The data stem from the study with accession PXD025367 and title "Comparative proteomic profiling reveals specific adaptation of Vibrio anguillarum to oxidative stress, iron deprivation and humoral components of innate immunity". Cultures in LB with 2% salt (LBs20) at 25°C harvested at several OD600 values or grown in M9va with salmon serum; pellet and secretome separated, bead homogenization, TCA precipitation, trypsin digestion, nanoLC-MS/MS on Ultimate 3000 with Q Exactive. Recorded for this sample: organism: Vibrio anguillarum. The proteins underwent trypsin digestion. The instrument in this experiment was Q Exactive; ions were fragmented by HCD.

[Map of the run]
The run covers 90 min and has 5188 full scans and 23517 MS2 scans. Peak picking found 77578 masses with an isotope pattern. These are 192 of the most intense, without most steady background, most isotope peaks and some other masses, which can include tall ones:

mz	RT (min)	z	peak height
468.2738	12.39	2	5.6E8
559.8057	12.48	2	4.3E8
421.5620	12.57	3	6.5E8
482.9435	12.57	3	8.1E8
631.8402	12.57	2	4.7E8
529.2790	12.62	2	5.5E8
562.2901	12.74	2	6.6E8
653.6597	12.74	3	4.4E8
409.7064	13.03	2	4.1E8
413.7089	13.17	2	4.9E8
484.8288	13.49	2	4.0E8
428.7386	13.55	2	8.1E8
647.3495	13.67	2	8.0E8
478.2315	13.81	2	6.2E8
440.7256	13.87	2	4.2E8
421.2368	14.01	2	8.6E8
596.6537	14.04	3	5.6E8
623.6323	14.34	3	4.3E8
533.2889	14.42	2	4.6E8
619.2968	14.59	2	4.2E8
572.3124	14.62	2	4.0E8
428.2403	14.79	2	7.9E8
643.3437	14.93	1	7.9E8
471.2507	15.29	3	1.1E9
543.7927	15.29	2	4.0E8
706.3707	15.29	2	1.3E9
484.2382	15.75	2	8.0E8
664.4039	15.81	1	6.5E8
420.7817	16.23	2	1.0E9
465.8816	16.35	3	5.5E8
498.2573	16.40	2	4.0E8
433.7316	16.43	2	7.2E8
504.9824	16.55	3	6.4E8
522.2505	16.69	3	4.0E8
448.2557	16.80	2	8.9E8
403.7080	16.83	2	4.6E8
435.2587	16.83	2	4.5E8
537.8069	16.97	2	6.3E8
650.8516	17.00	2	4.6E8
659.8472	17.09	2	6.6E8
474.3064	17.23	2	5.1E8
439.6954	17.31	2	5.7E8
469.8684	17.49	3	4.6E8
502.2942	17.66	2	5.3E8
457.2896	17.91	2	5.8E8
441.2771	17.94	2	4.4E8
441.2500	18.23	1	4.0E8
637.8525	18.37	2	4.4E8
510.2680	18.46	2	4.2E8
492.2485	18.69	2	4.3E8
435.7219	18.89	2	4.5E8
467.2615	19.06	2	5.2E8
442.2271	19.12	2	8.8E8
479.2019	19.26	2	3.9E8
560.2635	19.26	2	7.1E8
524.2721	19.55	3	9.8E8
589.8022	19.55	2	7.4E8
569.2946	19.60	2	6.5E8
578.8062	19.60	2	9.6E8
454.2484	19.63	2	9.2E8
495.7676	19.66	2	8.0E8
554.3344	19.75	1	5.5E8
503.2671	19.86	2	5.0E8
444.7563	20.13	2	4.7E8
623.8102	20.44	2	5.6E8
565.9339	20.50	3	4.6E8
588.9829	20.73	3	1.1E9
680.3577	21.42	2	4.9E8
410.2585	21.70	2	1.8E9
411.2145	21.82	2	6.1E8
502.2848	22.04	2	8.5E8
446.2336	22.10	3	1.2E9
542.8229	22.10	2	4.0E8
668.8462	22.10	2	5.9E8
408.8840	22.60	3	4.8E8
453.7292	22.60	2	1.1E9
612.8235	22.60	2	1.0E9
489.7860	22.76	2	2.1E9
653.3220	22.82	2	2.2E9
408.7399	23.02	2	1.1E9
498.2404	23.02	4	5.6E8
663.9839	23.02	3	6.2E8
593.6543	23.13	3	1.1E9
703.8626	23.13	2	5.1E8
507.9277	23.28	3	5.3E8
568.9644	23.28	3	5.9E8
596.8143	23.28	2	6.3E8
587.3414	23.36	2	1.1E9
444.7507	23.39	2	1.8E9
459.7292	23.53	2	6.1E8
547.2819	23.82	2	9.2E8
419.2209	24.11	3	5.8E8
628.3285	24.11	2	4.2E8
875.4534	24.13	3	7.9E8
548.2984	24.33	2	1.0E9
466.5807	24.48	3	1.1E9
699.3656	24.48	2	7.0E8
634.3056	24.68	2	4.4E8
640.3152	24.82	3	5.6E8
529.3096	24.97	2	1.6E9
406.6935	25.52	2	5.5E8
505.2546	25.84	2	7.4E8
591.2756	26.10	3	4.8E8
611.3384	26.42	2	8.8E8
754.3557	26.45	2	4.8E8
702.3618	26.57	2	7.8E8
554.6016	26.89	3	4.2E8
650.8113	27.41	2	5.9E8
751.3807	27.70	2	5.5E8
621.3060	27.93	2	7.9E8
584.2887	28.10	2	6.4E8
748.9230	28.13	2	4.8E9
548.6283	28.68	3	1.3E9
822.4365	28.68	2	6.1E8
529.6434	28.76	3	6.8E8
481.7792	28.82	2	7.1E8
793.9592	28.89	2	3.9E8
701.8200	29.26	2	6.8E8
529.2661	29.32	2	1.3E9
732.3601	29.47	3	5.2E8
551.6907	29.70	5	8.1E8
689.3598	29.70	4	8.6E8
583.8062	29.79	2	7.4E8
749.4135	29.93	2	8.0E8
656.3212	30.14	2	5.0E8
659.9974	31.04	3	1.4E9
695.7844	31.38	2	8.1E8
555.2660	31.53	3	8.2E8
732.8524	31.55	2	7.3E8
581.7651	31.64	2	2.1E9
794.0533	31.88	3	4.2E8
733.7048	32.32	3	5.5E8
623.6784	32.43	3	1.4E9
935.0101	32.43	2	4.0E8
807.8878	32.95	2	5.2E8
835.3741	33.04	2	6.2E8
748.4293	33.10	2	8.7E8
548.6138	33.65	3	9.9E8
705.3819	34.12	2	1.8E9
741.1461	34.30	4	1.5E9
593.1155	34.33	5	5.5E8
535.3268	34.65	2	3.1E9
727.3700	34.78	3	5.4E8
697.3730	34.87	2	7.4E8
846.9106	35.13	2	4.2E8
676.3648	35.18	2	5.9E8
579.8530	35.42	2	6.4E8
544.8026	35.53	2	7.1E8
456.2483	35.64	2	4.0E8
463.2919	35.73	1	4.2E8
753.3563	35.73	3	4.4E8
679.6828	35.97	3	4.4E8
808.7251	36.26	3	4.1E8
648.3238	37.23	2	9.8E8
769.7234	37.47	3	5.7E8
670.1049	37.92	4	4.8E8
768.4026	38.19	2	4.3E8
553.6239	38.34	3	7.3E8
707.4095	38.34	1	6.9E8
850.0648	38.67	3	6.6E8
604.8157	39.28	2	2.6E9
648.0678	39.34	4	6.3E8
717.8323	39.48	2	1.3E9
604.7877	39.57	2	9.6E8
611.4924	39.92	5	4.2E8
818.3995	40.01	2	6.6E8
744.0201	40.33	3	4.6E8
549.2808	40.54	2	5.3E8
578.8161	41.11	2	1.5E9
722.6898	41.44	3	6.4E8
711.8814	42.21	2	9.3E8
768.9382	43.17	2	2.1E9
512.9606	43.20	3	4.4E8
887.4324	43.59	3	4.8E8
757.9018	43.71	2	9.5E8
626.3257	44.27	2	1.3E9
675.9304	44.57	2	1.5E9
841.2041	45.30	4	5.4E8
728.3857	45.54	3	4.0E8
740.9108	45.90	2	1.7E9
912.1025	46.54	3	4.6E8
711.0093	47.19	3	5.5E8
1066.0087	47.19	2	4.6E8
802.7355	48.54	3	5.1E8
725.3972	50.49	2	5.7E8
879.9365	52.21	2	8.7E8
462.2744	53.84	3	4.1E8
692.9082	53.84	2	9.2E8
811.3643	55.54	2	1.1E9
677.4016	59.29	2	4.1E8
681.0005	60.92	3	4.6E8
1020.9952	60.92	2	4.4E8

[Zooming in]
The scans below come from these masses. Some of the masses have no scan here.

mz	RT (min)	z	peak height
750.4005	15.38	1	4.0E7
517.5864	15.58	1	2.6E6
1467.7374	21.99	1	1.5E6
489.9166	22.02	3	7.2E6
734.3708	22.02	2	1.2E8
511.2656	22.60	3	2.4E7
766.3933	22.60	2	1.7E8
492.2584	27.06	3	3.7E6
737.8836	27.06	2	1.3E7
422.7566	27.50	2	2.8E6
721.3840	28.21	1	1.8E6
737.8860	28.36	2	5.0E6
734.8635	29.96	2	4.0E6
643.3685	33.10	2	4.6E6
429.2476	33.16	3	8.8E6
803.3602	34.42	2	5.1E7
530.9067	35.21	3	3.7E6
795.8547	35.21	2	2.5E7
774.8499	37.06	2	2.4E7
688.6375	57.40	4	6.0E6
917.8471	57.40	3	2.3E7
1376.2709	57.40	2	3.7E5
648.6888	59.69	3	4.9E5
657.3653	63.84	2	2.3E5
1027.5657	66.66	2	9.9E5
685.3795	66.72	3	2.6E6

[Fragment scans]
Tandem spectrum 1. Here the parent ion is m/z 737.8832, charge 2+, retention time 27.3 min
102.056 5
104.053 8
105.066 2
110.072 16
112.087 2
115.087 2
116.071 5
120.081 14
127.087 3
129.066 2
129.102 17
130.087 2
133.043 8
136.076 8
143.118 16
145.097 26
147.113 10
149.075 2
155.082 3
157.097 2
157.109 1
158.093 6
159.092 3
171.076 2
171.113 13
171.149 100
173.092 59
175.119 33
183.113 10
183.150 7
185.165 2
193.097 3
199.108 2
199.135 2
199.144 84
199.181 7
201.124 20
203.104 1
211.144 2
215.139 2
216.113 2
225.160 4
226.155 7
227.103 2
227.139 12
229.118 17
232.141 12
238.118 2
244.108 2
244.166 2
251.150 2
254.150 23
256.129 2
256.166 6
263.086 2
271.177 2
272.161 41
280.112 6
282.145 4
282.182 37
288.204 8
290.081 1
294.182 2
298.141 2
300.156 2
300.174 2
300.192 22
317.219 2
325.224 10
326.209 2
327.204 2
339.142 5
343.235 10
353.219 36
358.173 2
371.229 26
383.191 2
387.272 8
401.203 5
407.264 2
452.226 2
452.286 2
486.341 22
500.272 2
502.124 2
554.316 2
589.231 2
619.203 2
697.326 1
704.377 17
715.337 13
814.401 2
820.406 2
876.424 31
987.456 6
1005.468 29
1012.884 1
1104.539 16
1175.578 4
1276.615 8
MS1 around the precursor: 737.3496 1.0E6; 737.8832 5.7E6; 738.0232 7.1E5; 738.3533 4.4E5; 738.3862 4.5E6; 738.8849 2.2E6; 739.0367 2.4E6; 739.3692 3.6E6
Assignment: VVTAVEGDCDVVLR (0.99)
Identified fragments: 175.12 is y1; 288.20 is y2; 387.27 is y3; 486.34 is y4; 704.38 is y6; 876.42 is y8; 1005.47 is y9; 1104.54 is y10; 1175.58 is y11; 1276.62 is y12; 199.14 is b2; 300.19 is b3; 371.23 is b4; 157.11 is y1-H2O; 158.09 is y1-NH3; 271.18 is y2-NH3; 401.20 is y7-H2O++; 987.46 is y9-H2O; 282.18 is b3-H2O; 353.22 is b4-H2O; 452.29 is b5-H2O; 171.15 is a2; 343.24 is a4; 143.12 is internal AV-CO; 145.10 is internal TA-CO; 155.08 is internal TA-H2O; 171.11 is internal AV; 173.09 is internal TA; 183.11 is internal VT-H2O; 201.12 is internal VT; 229.12 is internal VE; 254.15 is internal VTA-H2O; 272.16 is internal VTA; 282.15 is internal AVE-H2O; 300.16 is internal AVE; 102.06 is immonium E; 112.09 is immonium R-NH3

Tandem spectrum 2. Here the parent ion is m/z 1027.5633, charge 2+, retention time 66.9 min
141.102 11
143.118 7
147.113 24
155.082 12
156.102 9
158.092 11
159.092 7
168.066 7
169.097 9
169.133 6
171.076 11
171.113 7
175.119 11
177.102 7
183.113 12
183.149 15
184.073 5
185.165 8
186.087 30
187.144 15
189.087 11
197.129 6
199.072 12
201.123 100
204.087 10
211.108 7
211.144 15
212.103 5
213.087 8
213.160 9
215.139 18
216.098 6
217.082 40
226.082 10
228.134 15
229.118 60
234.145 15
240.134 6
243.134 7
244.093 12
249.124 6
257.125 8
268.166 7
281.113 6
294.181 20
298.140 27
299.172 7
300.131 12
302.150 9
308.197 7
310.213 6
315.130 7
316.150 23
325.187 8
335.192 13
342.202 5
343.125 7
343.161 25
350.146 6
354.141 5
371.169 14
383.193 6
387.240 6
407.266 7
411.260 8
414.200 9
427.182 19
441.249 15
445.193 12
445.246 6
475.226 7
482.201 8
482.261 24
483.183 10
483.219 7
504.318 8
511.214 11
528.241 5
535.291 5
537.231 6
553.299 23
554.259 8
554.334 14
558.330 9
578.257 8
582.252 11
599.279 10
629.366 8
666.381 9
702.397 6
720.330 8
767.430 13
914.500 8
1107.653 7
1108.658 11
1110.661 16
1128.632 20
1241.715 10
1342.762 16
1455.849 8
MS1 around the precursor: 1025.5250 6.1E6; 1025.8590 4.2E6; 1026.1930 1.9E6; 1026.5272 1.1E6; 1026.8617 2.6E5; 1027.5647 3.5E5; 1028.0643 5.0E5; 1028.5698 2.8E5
Assignment: VENANALTITLFTLAFTSK (0.99)
Identified fragments: 147.11 is y1; 234.15 is y2; 335.19 is y3; 482.26 is y4; 553.30 is y5; 666.38 is y6; 767.43 is y7; 914.50 is y8; 1128.63 is y10; 1241.72 is y11; 1342.76 is y12; 1455.85 is y13; 229.12 is b2; 343.16 is b3; 414.20 is b4; 528.24 is b5; 599.28 is b6; 535.29 is y5-H2O; 211.11 is b2-H2O; 511.21 is b5-NH3; 582.25 is b6-NH3; 201.12 is a2; 257.13 is internal ANA; 299.17 is internal NAL; 300.13 is internal NAN; 315.13 is internal ENA; 371.17 is internal NANA

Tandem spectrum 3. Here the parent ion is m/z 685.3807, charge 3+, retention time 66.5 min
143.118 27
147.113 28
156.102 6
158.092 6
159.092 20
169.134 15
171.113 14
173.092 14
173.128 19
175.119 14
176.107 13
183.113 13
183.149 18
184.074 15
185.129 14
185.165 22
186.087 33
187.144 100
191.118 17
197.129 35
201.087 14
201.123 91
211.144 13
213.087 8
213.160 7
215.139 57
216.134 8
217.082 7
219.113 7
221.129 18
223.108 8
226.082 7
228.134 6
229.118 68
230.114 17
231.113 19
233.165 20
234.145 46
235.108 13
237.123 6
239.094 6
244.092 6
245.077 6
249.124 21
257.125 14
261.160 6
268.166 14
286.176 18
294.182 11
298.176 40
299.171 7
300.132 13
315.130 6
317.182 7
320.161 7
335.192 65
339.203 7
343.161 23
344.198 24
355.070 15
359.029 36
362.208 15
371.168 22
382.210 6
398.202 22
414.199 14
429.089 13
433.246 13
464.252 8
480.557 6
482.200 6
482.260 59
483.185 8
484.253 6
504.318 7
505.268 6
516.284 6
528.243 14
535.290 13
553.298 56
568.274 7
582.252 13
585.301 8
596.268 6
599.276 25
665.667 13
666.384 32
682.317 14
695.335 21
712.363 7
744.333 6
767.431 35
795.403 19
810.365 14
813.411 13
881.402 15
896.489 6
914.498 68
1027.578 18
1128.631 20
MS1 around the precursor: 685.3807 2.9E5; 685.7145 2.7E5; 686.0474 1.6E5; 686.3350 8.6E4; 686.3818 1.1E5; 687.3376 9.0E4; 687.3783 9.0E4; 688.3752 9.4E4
Same neutral mass as scan 2, in a different charge state and at about the same time. Shared peaks include scan 2's y2, y3, y4, y5, y6, y7, y8 and y10.
Assignment: VENANALTITLFTLAFTSK (0.99)
Identified fragments: 147.11 is y1; 234.15 is y2; 335.19 is y3; 482.26 is y4; 553.30 is y5; 666.38 is y6; 767.43 is y7; 914.50 is y8; 1027.58 is y9; 1128.63 is y10; 229.12 is b2; 343.16 is b3; 414.20 is b4; 528.24 is b5; 599.28 is b6; 712.36 is b7; 813.41 is b8; 216.13 is y2-H2O; 317.18 is y3-H2O; 464.25 is y4-H2O; 535.29 is y5-H2O; 896.49 is y8-H2O; 582.25 is b6-NH3; 695.34 is b7-NH3; 795.40 is b8-H2O; 201.12 is a2; 158.09 is internal NA-CO; 185.13 is internal AL; 186.09 is internal NA; 187.14 is internal LT-CO; 191.12 is internal AF-CO; 197.13 is internal LT-H2O; 215.14 is internal LT; 219.11 is internal AF; 221.13 is internal FT-CO; 226.08 is internal EN-H2O; 231.11 is internal FT-H2O; 233.17 is internal LF-CO; 244.09 is internal EN; 249.12 is internal FT; 257.13 is internal ANA; 261.16 is internal LF; 268.17 is internal ALT-H2O; 286.18 is internal ALT; 299.17 is internal NAL; 300.13 is internal NAN; 315.13 is internal ENA; 320.16 is internal AFT; 344.20 is internal TLF-H2O; 362.21 is internal TLF; 371.17 is internal NANA; 433.25 is internal FTLA

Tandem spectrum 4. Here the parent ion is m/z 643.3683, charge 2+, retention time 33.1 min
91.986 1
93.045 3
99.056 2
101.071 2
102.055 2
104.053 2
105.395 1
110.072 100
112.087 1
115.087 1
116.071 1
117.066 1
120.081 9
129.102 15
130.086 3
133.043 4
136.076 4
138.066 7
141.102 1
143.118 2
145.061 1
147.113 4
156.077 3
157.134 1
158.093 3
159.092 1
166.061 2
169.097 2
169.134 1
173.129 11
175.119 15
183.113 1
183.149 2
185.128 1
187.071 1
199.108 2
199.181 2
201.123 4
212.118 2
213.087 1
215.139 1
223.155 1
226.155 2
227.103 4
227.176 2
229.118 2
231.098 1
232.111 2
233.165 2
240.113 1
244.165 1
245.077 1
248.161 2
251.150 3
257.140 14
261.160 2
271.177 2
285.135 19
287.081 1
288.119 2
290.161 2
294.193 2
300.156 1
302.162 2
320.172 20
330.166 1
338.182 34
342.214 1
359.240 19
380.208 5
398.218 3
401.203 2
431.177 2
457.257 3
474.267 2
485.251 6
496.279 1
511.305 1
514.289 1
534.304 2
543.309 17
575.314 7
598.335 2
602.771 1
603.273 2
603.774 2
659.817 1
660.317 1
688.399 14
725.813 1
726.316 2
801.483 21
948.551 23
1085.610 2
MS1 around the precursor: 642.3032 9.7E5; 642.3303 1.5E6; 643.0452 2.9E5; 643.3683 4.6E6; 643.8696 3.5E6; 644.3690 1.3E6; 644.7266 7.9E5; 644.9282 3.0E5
Assignment: SLHFLLTDALR (0.99)
Identified fragments: 175.12 is y1; 359.24 is y3; 474.27 is y4; 575.31 is y5; 688.40 is y6; 801.48 is y7; 948.55 is y8; 1085.61 is y9; 543.31 is y9++; 201.12 is b2; 338.18 is b3; 485.25 is b4; 598.34 is b5; 158.09 is y1-NH3; 271.18 is y2-NH3; 342.21 is y3-NH3; 534.30 is y9-H2O++; 183.11 is b2-H2O; 320.17 is b3-H2O; 173.13 is a2; 457.26 is a4; 157.13 is internal AL-CO; 185.13 is internal AL; 187.07 is internal DA; 199.18 is internal LL-CO; 215.14 is internal LT; 223.16 is internal LH-CO; 227.18 is internal LL; 233.17 is internal FL-CO; 251.15 is internal LH; 257.14 is internal HF-CO; 261.16 is internal FL; 285.14 is internal HF; 288.12 is internal TDA; 300.16 is internal DAL; 330.17 is internal LTD; 398.22 is internal LHF; 401.20 is internal LTDA; 511.31 is internal LHFL; 110.07 is immonium H; 112.09 is immonium R-NH3; 120.08 is immonium F

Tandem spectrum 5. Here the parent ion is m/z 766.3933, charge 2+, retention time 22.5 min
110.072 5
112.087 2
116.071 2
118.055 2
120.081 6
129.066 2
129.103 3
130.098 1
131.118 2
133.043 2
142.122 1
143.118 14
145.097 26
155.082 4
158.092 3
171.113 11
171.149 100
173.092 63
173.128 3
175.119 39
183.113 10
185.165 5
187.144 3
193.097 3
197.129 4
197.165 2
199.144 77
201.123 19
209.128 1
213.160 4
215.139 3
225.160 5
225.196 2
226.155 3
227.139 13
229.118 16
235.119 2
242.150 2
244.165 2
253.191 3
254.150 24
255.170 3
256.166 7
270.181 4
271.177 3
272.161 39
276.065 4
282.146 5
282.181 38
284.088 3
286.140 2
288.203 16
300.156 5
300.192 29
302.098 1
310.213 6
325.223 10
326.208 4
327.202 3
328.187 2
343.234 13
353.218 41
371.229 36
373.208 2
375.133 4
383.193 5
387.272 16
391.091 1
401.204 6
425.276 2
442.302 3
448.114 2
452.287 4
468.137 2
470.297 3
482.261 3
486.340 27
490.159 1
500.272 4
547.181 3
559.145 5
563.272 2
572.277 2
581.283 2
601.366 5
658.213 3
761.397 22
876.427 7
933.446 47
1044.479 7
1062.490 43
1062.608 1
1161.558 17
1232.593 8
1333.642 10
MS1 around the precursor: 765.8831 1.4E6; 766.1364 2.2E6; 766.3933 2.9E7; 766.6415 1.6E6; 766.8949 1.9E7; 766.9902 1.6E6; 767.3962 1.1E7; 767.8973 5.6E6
Against scan 1, this peptide measures about 57.02 Da heavier. The peaks in common include that scan's b2, b3, b4, y1, y2, y3 and y4. Moved by the same mass: that scan's y6 to 761.40, y8 to 933.45, y9 to 1062.49, y10 to 1161.56, y11 to 1232.59.
Assignment: VVTAVEGDC(cam)DVVLR (0.99)
Identified fragments: 175.12 is y1; 288.20 is y2; 387.27 is y3; 486.34 is y4; 601.37 is y5; 761.40 is y6; 876.43 is y7; 933.45 is y8; 1062.49 is y9; 1161.56 is y10; 581.28 is y10++; 1232.59 is y11; 1333.64 is y12; 199.14 is b2; 300.19 is b3; 371.23 is b4; 470.30 is b5; 158.09 is y1-NH3; 271.18 is y2-NH3; 1044.48 is y9-H2O; 572.28 is y10-H2O++; 282.18 is b3-H2O; 353.22 is b4-H2O; 452.29 is b5-H2O; 171.15 is a2; 343.23 is a4; 442.30 is a5; 143.12 is internal AV-CO; 145.10 is internal TA-CO; 155.08 is internal TA-H2O; 171.11 is internal AV; 173.09 is internal TA; 173.13 is internal VT-CO; 183.11 is internal VT-H2O; 185.17 is internal VL-CO; 201.12 is internal VT; 213.16 is internal VL; 229.12 is internal VE; 254.15 is internal VTA-H2O; 272.16 is internal VTA; 276.07 is internal DC(cam); 282.15 is internal AVE-H2O; 284.09 is internal EGD-H2O; 286.14 is internal VEG; 300.16 is internal AVE; 302.10 is internal EGD; 375.13 is internal C(cam)DV; 391.09 is internal DC(cam)D; 401.20 is internal TAVE; 448.11 is internal GDC(cam)D; 490.16 is internal DC(cam)DV; 112.09 is immonium R-NH3; 133.04 is immonium C(cam)

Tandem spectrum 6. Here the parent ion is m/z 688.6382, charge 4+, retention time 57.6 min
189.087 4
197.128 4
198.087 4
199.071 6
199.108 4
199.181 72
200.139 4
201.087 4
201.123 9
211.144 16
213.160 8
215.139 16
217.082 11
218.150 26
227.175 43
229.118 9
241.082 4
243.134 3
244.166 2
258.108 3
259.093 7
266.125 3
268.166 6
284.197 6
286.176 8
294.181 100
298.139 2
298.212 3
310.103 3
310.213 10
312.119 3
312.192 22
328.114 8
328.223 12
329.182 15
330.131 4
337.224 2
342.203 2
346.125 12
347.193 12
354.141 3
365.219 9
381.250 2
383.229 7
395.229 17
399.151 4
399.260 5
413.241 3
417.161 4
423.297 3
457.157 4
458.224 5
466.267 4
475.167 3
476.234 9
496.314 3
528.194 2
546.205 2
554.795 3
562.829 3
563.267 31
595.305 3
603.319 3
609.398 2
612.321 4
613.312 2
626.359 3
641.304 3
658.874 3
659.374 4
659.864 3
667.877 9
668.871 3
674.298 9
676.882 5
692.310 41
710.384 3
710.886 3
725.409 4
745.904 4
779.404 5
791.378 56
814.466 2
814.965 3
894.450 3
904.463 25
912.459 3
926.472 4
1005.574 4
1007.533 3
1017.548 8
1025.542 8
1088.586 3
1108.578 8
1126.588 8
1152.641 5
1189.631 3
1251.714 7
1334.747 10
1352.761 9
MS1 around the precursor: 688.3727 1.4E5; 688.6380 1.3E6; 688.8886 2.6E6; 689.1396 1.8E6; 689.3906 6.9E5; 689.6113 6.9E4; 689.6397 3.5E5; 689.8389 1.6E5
Assignment: ILTLAVEHQFVTPLTALLVESEEAK (0.99)
Identified fragments: 218.15 is y2; 347.19 is y3; 476.23 is y4; 563.27 is y5; 692.31 is y6; 791.38 is y7; 904.46 is y8; 1017.55 is y9; 1088.59 is y10; 1189.63 is y11; 227.18 is b2; 328.22 is b3; 1005.57 is b9; 1152.64 is b10; 1251.71 is b11; 626.36 is b11++; 1352.76 is b12; 676.88 is b12++; 725.41 is b13++; 200.14 is y2-H2O; 201.12 is y2-NH3; 329.18 is y3-H2O; 458.22 is y4-H2O; 674.30 is y6-H2O; 310.21 is b3-H2O; 423.30 is b4-H2O; 1334.75 is b12-H2O; 667.88 is b12-H2O++; 199.18 is a2; 189.09 is internal ES-CO; 197.13 is internal LT-H2O; 199.07 is internal ES-H2O; 199.11 is internal TP; 201.09 is internal EA; 211.14 is internal PL; 213.16 is internal LV; 215.14 is internal LT; 217.08 is internal ES; 229.12 is internal VE; 241.08 is internal EE-H2O; 259.09 is internal EE; 266.13 is internal HQ; 268.17 is internal TLA-H2O; 284.20 is internal LAV; 286.18 is internal TLA; 294.18 is internal TPL-H2O; 298.21 is internal ALL; 312.12 is internal EEA-H2O; 312.19 is internal TPL; 328.11 is internal ESE-H2O; 330.13 is internal EEA; 342.20 is internal LVE; 346.13 is internal ESE; 383.23 is internal PLTA; 399.26 is internal LTLA; 413.24 is internal LAVE; 417.16 is internal SEEA; 475.17 is internal ESEE; 496.31 is internal PLTAL; 609.40 is internal PLTALL

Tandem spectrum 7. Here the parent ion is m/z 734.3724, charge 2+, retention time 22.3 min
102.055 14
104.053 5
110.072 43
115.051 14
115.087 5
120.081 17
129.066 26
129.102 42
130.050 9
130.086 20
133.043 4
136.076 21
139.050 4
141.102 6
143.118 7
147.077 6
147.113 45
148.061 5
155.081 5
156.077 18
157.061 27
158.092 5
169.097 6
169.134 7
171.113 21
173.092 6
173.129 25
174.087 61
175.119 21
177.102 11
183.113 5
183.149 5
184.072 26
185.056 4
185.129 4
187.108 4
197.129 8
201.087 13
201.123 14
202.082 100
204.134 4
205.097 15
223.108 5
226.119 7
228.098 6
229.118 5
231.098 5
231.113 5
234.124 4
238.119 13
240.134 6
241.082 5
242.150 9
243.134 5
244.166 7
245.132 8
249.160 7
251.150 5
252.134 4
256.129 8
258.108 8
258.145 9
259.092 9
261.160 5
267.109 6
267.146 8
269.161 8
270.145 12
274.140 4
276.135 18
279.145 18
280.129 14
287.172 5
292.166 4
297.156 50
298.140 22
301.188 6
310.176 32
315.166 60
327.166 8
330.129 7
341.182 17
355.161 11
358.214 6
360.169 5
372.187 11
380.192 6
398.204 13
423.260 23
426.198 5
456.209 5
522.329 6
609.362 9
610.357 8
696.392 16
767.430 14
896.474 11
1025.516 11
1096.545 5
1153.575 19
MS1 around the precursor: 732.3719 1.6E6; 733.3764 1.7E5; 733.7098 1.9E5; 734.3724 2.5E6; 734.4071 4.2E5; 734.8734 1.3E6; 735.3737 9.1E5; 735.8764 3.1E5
Assignment: NSLGAEEASSVLYK (0.99)
Identified fragments: 147.11 is y1; 310.18 is y2; 423.26 is y3; 522.33 is y4; 609.36 is y5; 696.39 is y6; 767.43 is y7; 896.47 is y8; 1025.52 is y9; 1096.55 is y10; 1153.58 is y11; 202.08 is b2; 315.17 is b3; 372.19 is b4; 129.10 is y1-H2O; 130.09 is y1-NH3; 292.17 is y2-H2O; 184.07 is b2-H2O; 185.06 is b2-NH3; 297.16 is b3-H2O; 298.14 is b3-NH3; 355.16 is b4-NH3; 426.20 is b5-NH3; 174.09 is a2; 287.17 is a3; 129.07 is internal GA; 143.12 is internal LG-CO; 169.10 is internal SV-H2O; 171.11 is internal LG; 173.09 is internal AE-CO; 173.13 is internal SL-CO; 183.11 is internal SL-H2O; 187.11 is internal SV; 201.09 is internal AE; 201.12 is internal SL; 231.10 is internal EE-CO; 240.13 is internal SLG-H2O; 241.08 is internal EE-H2O; 242.15 is internal LGA; 256.13 is internal SSV-H2O; 258.11 is internal GAE; 258.15 is internal SLG; 259.09 is internal EE; 274.14 is internal SSV; 330.13 is internal AEE; 102.06 is immonium E; 136.08 is immonium Y

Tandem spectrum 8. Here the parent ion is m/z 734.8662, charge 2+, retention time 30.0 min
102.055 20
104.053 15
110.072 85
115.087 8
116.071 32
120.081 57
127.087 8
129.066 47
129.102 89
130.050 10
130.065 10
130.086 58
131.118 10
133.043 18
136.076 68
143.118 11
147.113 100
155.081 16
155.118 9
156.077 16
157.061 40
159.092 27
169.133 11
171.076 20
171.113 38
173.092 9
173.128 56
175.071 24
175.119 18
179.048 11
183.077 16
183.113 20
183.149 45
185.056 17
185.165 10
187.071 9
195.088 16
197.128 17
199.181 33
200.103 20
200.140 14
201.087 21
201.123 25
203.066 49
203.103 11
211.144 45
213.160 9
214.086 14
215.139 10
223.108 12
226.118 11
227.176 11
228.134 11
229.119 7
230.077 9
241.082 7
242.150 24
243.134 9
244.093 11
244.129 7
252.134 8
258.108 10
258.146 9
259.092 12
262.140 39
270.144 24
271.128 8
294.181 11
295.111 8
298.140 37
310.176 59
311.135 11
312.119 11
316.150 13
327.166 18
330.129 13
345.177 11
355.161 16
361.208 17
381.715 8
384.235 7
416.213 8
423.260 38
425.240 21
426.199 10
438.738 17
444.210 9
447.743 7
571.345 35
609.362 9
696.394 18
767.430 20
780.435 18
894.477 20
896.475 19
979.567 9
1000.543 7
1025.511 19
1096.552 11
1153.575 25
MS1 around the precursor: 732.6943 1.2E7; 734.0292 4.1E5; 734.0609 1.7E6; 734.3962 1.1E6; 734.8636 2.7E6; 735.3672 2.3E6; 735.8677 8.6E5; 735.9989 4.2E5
Compared with scan 7, this peptide measures about 0.99 Da heavier. Recurring here: scan 7's y3, y5, y6, y7, y8, y9, y10 and y11. Moved by the same mass: scan 7's b2 to 203.07, b3 to 316.15.
Assignment: N(deam)SLGAEEASSVLYK (0.98)
Identified fragments: 147.11 is y1; 310.18 is y2; 423.26 is y3; 609.36 is y5; 696.39 is y6; 767.43 is y7; 896.48 is y8; 1025.51 is y9; 1096.55 is y10; 1153.58 is y11; 203.07 is b2; 316.15 is b3; 444.21 is b5; 129.10 is y1-H2O; 130.09 is y1-NH3; 185.06 is b2-H2O; 298.14 is b3-H2O; 355.16 is b4-H2O; 426.20 is b5-H2O; 175.07 is a2; 416.21 is a5; 242.15 is internal LGA; 258.11 is internal GAE; 258.15 is internal SLG; 312.12 is internal AEE-H2O; 330.13 is internal AEE; 345.18 is internal ASSV; 102.06 is immonium E; 136.08 is immonium Y

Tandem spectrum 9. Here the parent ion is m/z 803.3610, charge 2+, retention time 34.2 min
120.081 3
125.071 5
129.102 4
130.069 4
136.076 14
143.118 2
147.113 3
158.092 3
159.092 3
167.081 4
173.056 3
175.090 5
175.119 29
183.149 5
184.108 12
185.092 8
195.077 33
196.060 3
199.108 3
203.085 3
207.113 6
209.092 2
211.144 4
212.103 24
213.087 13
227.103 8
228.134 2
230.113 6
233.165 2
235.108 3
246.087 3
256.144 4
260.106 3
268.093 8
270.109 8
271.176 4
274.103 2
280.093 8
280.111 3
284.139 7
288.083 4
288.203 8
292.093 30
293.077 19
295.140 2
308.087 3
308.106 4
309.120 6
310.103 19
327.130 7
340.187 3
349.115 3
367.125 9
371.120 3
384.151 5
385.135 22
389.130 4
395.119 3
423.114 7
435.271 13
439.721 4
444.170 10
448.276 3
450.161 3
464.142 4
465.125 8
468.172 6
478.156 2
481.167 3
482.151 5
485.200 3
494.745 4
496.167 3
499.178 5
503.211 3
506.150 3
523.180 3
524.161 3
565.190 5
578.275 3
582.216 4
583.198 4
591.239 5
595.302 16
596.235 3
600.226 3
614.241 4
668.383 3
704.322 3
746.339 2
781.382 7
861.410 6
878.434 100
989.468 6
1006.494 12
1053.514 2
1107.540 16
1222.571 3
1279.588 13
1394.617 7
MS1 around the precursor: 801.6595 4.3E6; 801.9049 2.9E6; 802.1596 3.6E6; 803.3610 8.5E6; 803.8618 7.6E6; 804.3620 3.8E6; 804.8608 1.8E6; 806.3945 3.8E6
Assignment: NPDGDTQPWC(cam)FIR (0.99)
Identified fragments: 175.12 is y1; 288.20 is y2; 435.27 is y3; 595.30 is y4; 781.38 is y5; 878.43 is y6; 439.72 is y6++; 1006.49 is y7; 1107.54 is y8; 1222.57 is y9; 1279.59 is y10; 1394.62 is y11; 746.34 is y12++; 212.10 is b2; 327.13 is b3; 384.15 is b4; 499.18 is b5; 600.23 is b6; 158.09 is y1-NH3; 271.18 is y2-NH3; 578.28 is y4-NH3; 861.41 is y6-NH3; 989.47 is y7-NH3; 195.08 is b2-NH3; 309.12 is b3-H2O; 310.10 is b3-NH3; 367.13 is b4-NH3; 481.17 is b5-H2O; 482.15 is b5-NH3; 582.22 is b6-H2O; 583.20 is b6-NH3; 184.11 is a2; 173.06 is internal DG; 185.09 is internal PD-CO; 213.09 is internal PD; 230.11 is internal TQ; 256.14 is internal PW-CO; 270.11 is internal PDG; 274.10 is internal GDT; 280.11 is internal C(cam)F-CO; 284.14 is internal PW; 288.08 is internal DGD; 308.11 is internal C(cam)F; 385.14 is internal PDGD; 389.13 is internal DGDT; 444.17 is internal PWC(cam); 591.24 is internal PWC(cam)F; 614.24 is internal PDGDTQ; 704.32 is internal PWC(cam)FI; 120.08 is immonium F; 159.09 is immonium W

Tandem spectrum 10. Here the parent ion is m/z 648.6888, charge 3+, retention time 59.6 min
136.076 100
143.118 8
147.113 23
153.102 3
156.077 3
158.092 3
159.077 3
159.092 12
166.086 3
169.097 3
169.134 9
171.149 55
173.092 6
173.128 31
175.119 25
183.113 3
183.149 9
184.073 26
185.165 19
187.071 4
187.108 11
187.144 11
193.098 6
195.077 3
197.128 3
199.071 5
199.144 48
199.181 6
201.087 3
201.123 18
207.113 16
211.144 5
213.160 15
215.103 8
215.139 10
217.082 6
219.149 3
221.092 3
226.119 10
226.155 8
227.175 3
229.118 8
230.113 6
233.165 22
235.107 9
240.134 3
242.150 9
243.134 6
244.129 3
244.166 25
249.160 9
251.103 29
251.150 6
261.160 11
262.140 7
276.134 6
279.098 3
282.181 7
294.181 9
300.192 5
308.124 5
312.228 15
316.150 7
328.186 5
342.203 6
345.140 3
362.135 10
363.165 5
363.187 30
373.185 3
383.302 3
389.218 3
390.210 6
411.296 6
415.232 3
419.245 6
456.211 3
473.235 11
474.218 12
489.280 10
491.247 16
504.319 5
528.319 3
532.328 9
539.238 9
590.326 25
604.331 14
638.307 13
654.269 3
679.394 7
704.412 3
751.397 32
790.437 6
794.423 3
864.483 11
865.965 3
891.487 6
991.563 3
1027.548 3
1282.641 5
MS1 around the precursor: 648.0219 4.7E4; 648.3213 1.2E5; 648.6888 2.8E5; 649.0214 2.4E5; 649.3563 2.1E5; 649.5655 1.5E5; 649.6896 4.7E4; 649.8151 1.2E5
Assignment: VVLVSFQSGYIFIQTDK (0.99)
Identified fragments: 147.11 is y1; 262.14 is y2; 363.19 is y3; 491.25 is y4; 604.33 is y5; 751.40 is y6; 864.48 is y7; 1027.55 is y8; 199.14 is b2; 312.23 is b3; 411.30 is b4; 244.13 is y2-H2O; 173.09 is y3-H2O++; 473.24 is y4-H2O; 474.22 is y4-NH3; 1282.64 is y11-NH3; 171.15 is a2; 383.30 is a4; 282.18 is internal LVS-H2O; 300.19 is internal LVS; 308.12 is internal SGY; 345.14 is internal QTD; 363.17 is internal SFQ; 389.22 is internal FIQ; 136.08 is immonium Y

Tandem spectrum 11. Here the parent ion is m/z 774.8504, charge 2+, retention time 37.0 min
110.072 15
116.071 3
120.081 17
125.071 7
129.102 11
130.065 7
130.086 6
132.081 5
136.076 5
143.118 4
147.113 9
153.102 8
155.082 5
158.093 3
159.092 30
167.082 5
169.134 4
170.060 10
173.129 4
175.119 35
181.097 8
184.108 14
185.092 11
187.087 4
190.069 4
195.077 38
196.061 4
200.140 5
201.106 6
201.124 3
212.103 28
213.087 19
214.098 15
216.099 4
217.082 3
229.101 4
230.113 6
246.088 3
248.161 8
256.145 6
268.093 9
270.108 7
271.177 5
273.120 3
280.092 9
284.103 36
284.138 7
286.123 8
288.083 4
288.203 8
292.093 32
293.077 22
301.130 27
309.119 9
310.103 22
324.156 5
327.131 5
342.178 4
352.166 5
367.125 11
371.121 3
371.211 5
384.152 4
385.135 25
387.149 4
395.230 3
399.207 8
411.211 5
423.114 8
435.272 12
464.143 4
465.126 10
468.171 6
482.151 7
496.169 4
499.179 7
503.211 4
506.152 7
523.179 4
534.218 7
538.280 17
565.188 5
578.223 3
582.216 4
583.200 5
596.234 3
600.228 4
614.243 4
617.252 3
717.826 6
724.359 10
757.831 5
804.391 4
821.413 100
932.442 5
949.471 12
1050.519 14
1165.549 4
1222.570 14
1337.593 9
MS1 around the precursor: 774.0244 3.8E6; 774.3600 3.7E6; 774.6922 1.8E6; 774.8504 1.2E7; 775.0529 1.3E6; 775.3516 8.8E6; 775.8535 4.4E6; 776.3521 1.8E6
Compared with scan 9, the neutral mass is about 57.02 Da lighter. The peaks in common include scan 9's b2, b3, b4, b5, b6, y1, y2 and y3. Moved by the same mass, divided by the ion's charge: that scan's y4 to 538.28, y5 to 724.36, y6 to 821.41, y6++ to 411.21, y7 to 949.47.
Assignment: NPDGDTQPWCFIR (0.99)
Identified fragments: 175.12 is y1; 288.20 is y2; 435.27 is y3; 538.28 is y4; 724.36 is y5; 821.41 is y6; 411.21 is y6++; 949.47 is y7; 1050.52 is y8; 1165.55 is y9; 1222.57 is y10; 1337.59 is y11; 717.83 is y12++; 212.10 is b2; 327.13 is b3; 384.15 is b4; 499.18 is b5; 600.23 is b6; 158.09 is y1-NH3; 271.18 is y2-NH3; 804.39 is y6-NH3; 932.44 is y7-NH3; 195.08 is b2-NH3; 309.12 is b3-H2O; 310.10 is b3-NH3; 367.13 is b4-NH3; 482.15 is b5-NH3; 582.22 is b6-H2O; 583.20 is b6-NH3; 184.11 is a2; 185.09 is internal PD-CO; 213.09 is internal PD; 217.08 is internal DT; 230.11 is internal TQ; 256.15 is internal PW-CO; 270.11 is internal PDG; 284.14 is internal PW; 288.08 is internal DGD; 385.14 is internal PDGD; 387.15 is internal PWC; 534.22 is internal PWCF; 614.24 is internal PDGDTQ; 120.08 is immonium F; 159.09 is immonium W

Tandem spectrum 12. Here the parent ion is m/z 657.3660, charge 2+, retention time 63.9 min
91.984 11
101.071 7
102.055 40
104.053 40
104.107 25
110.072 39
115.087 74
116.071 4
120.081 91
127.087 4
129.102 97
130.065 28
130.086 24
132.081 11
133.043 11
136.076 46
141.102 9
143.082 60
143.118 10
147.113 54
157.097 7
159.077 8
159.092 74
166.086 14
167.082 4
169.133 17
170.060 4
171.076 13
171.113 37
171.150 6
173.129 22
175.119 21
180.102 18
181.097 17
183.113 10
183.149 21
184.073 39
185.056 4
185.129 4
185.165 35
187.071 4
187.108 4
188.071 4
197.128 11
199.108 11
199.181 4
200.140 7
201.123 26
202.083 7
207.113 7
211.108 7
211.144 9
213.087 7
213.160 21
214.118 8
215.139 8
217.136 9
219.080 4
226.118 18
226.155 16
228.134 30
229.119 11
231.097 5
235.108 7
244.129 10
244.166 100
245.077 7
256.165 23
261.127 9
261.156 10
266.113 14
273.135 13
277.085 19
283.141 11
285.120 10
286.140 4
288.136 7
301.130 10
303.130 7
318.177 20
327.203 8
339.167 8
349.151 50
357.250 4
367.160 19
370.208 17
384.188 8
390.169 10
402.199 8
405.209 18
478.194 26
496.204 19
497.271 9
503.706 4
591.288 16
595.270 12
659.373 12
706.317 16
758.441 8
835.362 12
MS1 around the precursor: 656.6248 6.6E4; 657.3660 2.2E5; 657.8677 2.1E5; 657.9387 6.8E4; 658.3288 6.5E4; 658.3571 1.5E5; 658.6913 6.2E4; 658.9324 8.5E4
Assignment: (carb)-VLNWVSNTIPK (0.90)
Identified fragments: 147.11 is y1; 244.17 is y2; 357.25 is y3; 659.37 is y6; 758.44 is y7; 143.08 is b1; 256.17 is b2; 370.21 is b3; 129.10 is y1-H2O; 130.09 is y1-NH3; 226.16 is y2-H2O; 115.09 is a1; 285.12 is internal SNT-H2O; 303.13 is internal SNT; 402.20 is internal VSNT; 159.09 is immonium W

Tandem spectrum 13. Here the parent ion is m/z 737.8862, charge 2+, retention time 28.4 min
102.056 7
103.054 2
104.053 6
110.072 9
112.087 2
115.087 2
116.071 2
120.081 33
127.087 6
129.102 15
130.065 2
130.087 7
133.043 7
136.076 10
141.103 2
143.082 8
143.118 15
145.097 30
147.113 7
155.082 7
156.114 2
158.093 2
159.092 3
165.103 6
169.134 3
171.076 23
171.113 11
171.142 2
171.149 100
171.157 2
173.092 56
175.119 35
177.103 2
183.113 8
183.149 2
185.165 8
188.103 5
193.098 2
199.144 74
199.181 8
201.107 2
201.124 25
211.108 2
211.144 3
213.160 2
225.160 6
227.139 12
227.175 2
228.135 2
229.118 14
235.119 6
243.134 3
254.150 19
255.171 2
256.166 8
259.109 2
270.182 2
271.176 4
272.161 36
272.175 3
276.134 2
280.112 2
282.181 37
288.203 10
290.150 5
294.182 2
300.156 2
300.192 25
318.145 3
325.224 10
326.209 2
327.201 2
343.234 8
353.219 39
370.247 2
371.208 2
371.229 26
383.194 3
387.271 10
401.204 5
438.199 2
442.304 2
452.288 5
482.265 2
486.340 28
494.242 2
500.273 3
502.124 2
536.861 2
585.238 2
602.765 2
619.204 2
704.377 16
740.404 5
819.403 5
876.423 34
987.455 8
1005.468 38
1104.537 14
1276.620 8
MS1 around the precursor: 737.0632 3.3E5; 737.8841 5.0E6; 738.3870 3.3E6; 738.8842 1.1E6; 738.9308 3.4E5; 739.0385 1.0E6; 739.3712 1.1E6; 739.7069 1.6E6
Same precursor as scan 1. Shared peaks include that scan's y2, y3, y4, y6, y8, y9, y10 and y12.
Assignment: VVTAVEGDCDVVLR (0.99)
Identified fragments: 175.12 is y1; 288.20 is y2; 387.27 is y3; 486.34 is y4; 704.38 is y6; 819.40 is y7; 876.42 is y8; 1005.47 is y9; 1104.54 is y10; 1276.62 is y12; 199.14 is b2; 300.19 is b3; 371.23 is b4; 158.09 is y1-NH3; 271.18 is y2-NH3; 370.25 is y3-NH3; 401.20 is y7-H2O++; 987.46 is y9-H2O; 282.18 is b3-H2O; 353.22 is b4-H2O; 452.29 is b5-H2O; 171.15 is a2; 343.23 is a4; 143.12 is internal AV-CO; 145.10 is internal TA-CO; 155.08 is internal TA-H2O; 171.11 is internal AV; 173.09 is internal TA; 183.11 is internal VT-H2O; 185.17 is internal VL-CO; 201.12 is internal VT; 211.11 is internal VE-H2O; 213.16 is internal VL; 229.12 is internal VE; 254.15 is internal VTA-H2O; 272.16 is internal VTA; 300.16 is internal AVE; 102.06 is immonium E; 112.09 is immonium R-NH3

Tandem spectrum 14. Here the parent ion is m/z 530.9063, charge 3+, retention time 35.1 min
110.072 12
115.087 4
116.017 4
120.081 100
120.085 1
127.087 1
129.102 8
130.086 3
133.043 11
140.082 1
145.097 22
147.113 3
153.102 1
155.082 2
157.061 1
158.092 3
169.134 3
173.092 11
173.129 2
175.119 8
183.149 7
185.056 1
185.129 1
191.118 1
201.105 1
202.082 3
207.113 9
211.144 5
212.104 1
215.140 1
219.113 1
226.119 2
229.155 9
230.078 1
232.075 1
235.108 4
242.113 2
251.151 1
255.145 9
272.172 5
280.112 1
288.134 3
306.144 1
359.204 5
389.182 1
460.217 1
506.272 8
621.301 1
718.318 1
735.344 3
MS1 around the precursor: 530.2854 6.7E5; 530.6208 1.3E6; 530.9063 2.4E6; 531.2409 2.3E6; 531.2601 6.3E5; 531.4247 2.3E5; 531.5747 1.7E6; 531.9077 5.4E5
Assignment: TASFAC(cam)FANDFSPR (0.99)
Identified fragments: 175.12 is y1; 272.17 is y2; 359.20 is y3; 506.27 is y4; 621.30 is y5; 735.34 is y6; 173.09 is b2; 158.09 is y1-NH3; 255.15 is y2-NH3; 718.32 is y6-NH3; 155.08 is b2-H2O; 242.11 is b3-H2O; 389.18 is b4-H2O; 460.22 is b5-H2O; 145.10 is a2; 191.12 is internal FA-CO; 202.08 is internal ND-CO; 207.11 is internal SF-CO; 219.11 is internal FA; 230.08 is internal ND; 232.08 is internal AC(cam); 235.11 is internal SF; 288.13 is internal ASF-H2O; 306.14 is internal ASF; 120.08 is immonium F; 133.04 is immonium C(cam)

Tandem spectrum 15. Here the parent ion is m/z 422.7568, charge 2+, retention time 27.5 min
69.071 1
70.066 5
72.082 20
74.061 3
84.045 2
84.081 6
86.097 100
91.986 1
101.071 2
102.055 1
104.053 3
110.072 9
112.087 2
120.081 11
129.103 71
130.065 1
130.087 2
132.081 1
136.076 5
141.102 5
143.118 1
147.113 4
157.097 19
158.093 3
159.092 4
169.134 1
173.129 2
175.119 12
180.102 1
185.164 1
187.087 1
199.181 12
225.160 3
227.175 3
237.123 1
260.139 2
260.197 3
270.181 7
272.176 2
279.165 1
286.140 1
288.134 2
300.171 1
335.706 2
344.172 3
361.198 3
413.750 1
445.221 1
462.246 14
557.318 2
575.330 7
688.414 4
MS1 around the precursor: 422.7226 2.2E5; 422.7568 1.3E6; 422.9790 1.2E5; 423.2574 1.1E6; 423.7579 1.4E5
Assignment: GVLLTWR (0.98)
Identified fragments: 175.12 is y1; 361.20 is y2; 462.25 is y3; 575.33 is y4; 688.41 is y5; 157.10 is b2; 270.18 is b3; 158.09 is y1-NH3; 344.17 is y2-NH3; 445.22 is y3-NH3; 557.32 is y4-H2O; 279.17 is y4-H2O++; 335.71 is y5-H2O++; 129.10 is a2; 413.75 is precursor-H2O++; 199.18 is internal LL-CO; 227.18 is internal LL; 260.14 is internal TW-CO; 288.13 is internal TW; 72.08 is immonium V; 74.06 is immonium T; 86.10 is immonium L/I; 112.09 is immonium R-NH3; 159.09 is immonium W

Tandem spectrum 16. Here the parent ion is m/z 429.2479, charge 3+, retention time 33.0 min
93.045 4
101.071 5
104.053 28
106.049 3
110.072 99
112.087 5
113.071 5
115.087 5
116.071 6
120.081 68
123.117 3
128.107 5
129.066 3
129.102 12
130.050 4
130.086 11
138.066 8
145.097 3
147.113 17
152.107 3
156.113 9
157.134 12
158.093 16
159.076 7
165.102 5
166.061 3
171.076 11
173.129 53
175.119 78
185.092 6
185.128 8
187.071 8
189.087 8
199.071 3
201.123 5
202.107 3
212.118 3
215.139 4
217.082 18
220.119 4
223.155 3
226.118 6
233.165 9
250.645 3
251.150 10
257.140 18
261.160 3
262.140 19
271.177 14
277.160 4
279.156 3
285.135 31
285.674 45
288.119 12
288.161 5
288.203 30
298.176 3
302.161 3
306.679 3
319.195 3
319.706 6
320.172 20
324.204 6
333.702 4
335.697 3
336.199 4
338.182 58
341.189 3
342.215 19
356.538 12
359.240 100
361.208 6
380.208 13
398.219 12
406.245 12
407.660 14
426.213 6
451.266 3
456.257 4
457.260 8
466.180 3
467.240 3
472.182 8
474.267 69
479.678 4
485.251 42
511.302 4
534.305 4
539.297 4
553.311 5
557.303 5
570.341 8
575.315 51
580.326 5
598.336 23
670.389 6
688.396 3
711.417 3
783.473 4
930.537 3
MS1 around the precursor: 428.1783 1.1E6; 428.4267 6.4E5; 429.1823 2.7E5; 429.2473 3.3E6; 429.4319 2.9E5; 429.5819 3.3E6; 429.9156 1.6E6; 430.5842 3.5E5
Same neutral mass as scan 4, in a different charge state and at about the same time. Shared peaks include scan 4's b3, b4, b5, y1, y3, y4, y5 and y6.
Assignment: SLHFLLTDALR (0.99)
Identified fragments: 175.12 is y1; 288.20 is y2; 359.24 is y3; 474.27 is y4; 575.32 is y5; 288.16 is y5++; 688.40 is y6; 201.12 is b2; 338.18 is b3; 485.25 is b4; 598.34 is b5; 711.42 is b6; 158.09 is y1-NH3; 271.18 is y2-NH3; 342.22 is y3-NH3; 456.26 is y4-H2O; 557.30 is y5-H2O; 279.16 is y5-H2O++; 670.39 is y6-H2O; 335.70 is y6-H2O++; 783.47 is y7-H2O; 930.54 is y8-H2O; 534.31 is y9-H2O++; 320.17 is b3-H2O; 467.24 is b4-H2O; 580.33 is b5-H2O; 173.13 is a2; 570.34 is a5; 157.13 is internal AL-CO; 159.08 is internal DA-CO; 185.13 is internal AL; 187.07 is internal DA; 189.09 is internal TD-CO; 199.07 is internal TD-H2O; 215.14 is internal LT; 217.08 is internal TD; 223.16 is internal LH-CO; 233.17 is internal FL-CO; 251.15 is internal LH; 257.14 is internal HF-CO; 261.16 is internal FL; 285.14 is internal HF; 288.12 is internal TDA; 398.22 is internal LHF; 511.30 is internal LHFL; 110.07 is immonium H; 112.09 is immonium R-NH3; 120.08 is immonium F

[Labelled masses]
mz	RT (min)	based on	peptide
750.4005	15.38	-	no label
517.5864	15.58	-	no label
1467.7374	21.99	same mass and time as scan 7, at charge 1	NSLGAEEASSVLYK
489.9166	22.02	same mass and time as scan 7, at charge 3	NSLGAEEASSVLYK
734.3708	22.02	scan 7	NSLGAEEASSVLYK
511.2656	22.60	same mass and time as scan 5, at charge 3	VVTAVEGDC(cam)DVVLR
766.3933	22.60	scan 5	VVTAVEGDC(cam)DVVLR
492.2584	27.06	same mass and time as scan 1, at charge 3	VVTAVEGDCDVVLR
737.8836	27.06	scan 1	VVTAVEGDCDVVLR
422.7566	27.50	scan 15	GVLLTWR
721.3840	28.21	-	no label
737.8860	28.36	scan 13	VVTAVEGDCDVVLR
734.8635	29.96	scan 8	N(deam)SLGAEEASSVLYK
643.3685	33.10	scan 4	SLHFLLTDALR
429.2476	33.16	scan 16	SLHFLLTDALR
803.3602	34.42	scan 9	NPDGDTQPWC(cam)FIR
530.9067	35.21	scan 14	TASFAC(cam)FANDFSPR
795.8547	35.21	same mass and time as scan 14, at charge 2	TASFAC(cam)FANDFSPR
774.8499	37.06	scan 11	NPDGDTQPWCFIR
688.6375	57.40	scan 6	ILTLAVEHQFVTPLTALLVESEEAK
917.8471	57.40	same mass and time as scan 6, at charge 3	ILTLAVEHQFVTPLTALLVESEEAK
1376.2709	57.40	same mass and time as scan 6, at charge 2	ILTLAVEHQFVTPLTALLVESEEAK
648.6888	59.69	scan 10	VVLVSFQSGYIFIQTDK
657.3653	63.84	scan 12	(carb)-VLNWVSNTIPK
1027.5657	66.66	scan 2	VENANALTITLFTLAFTSK
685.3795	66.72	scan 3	VENANALTITLFTLAFTSK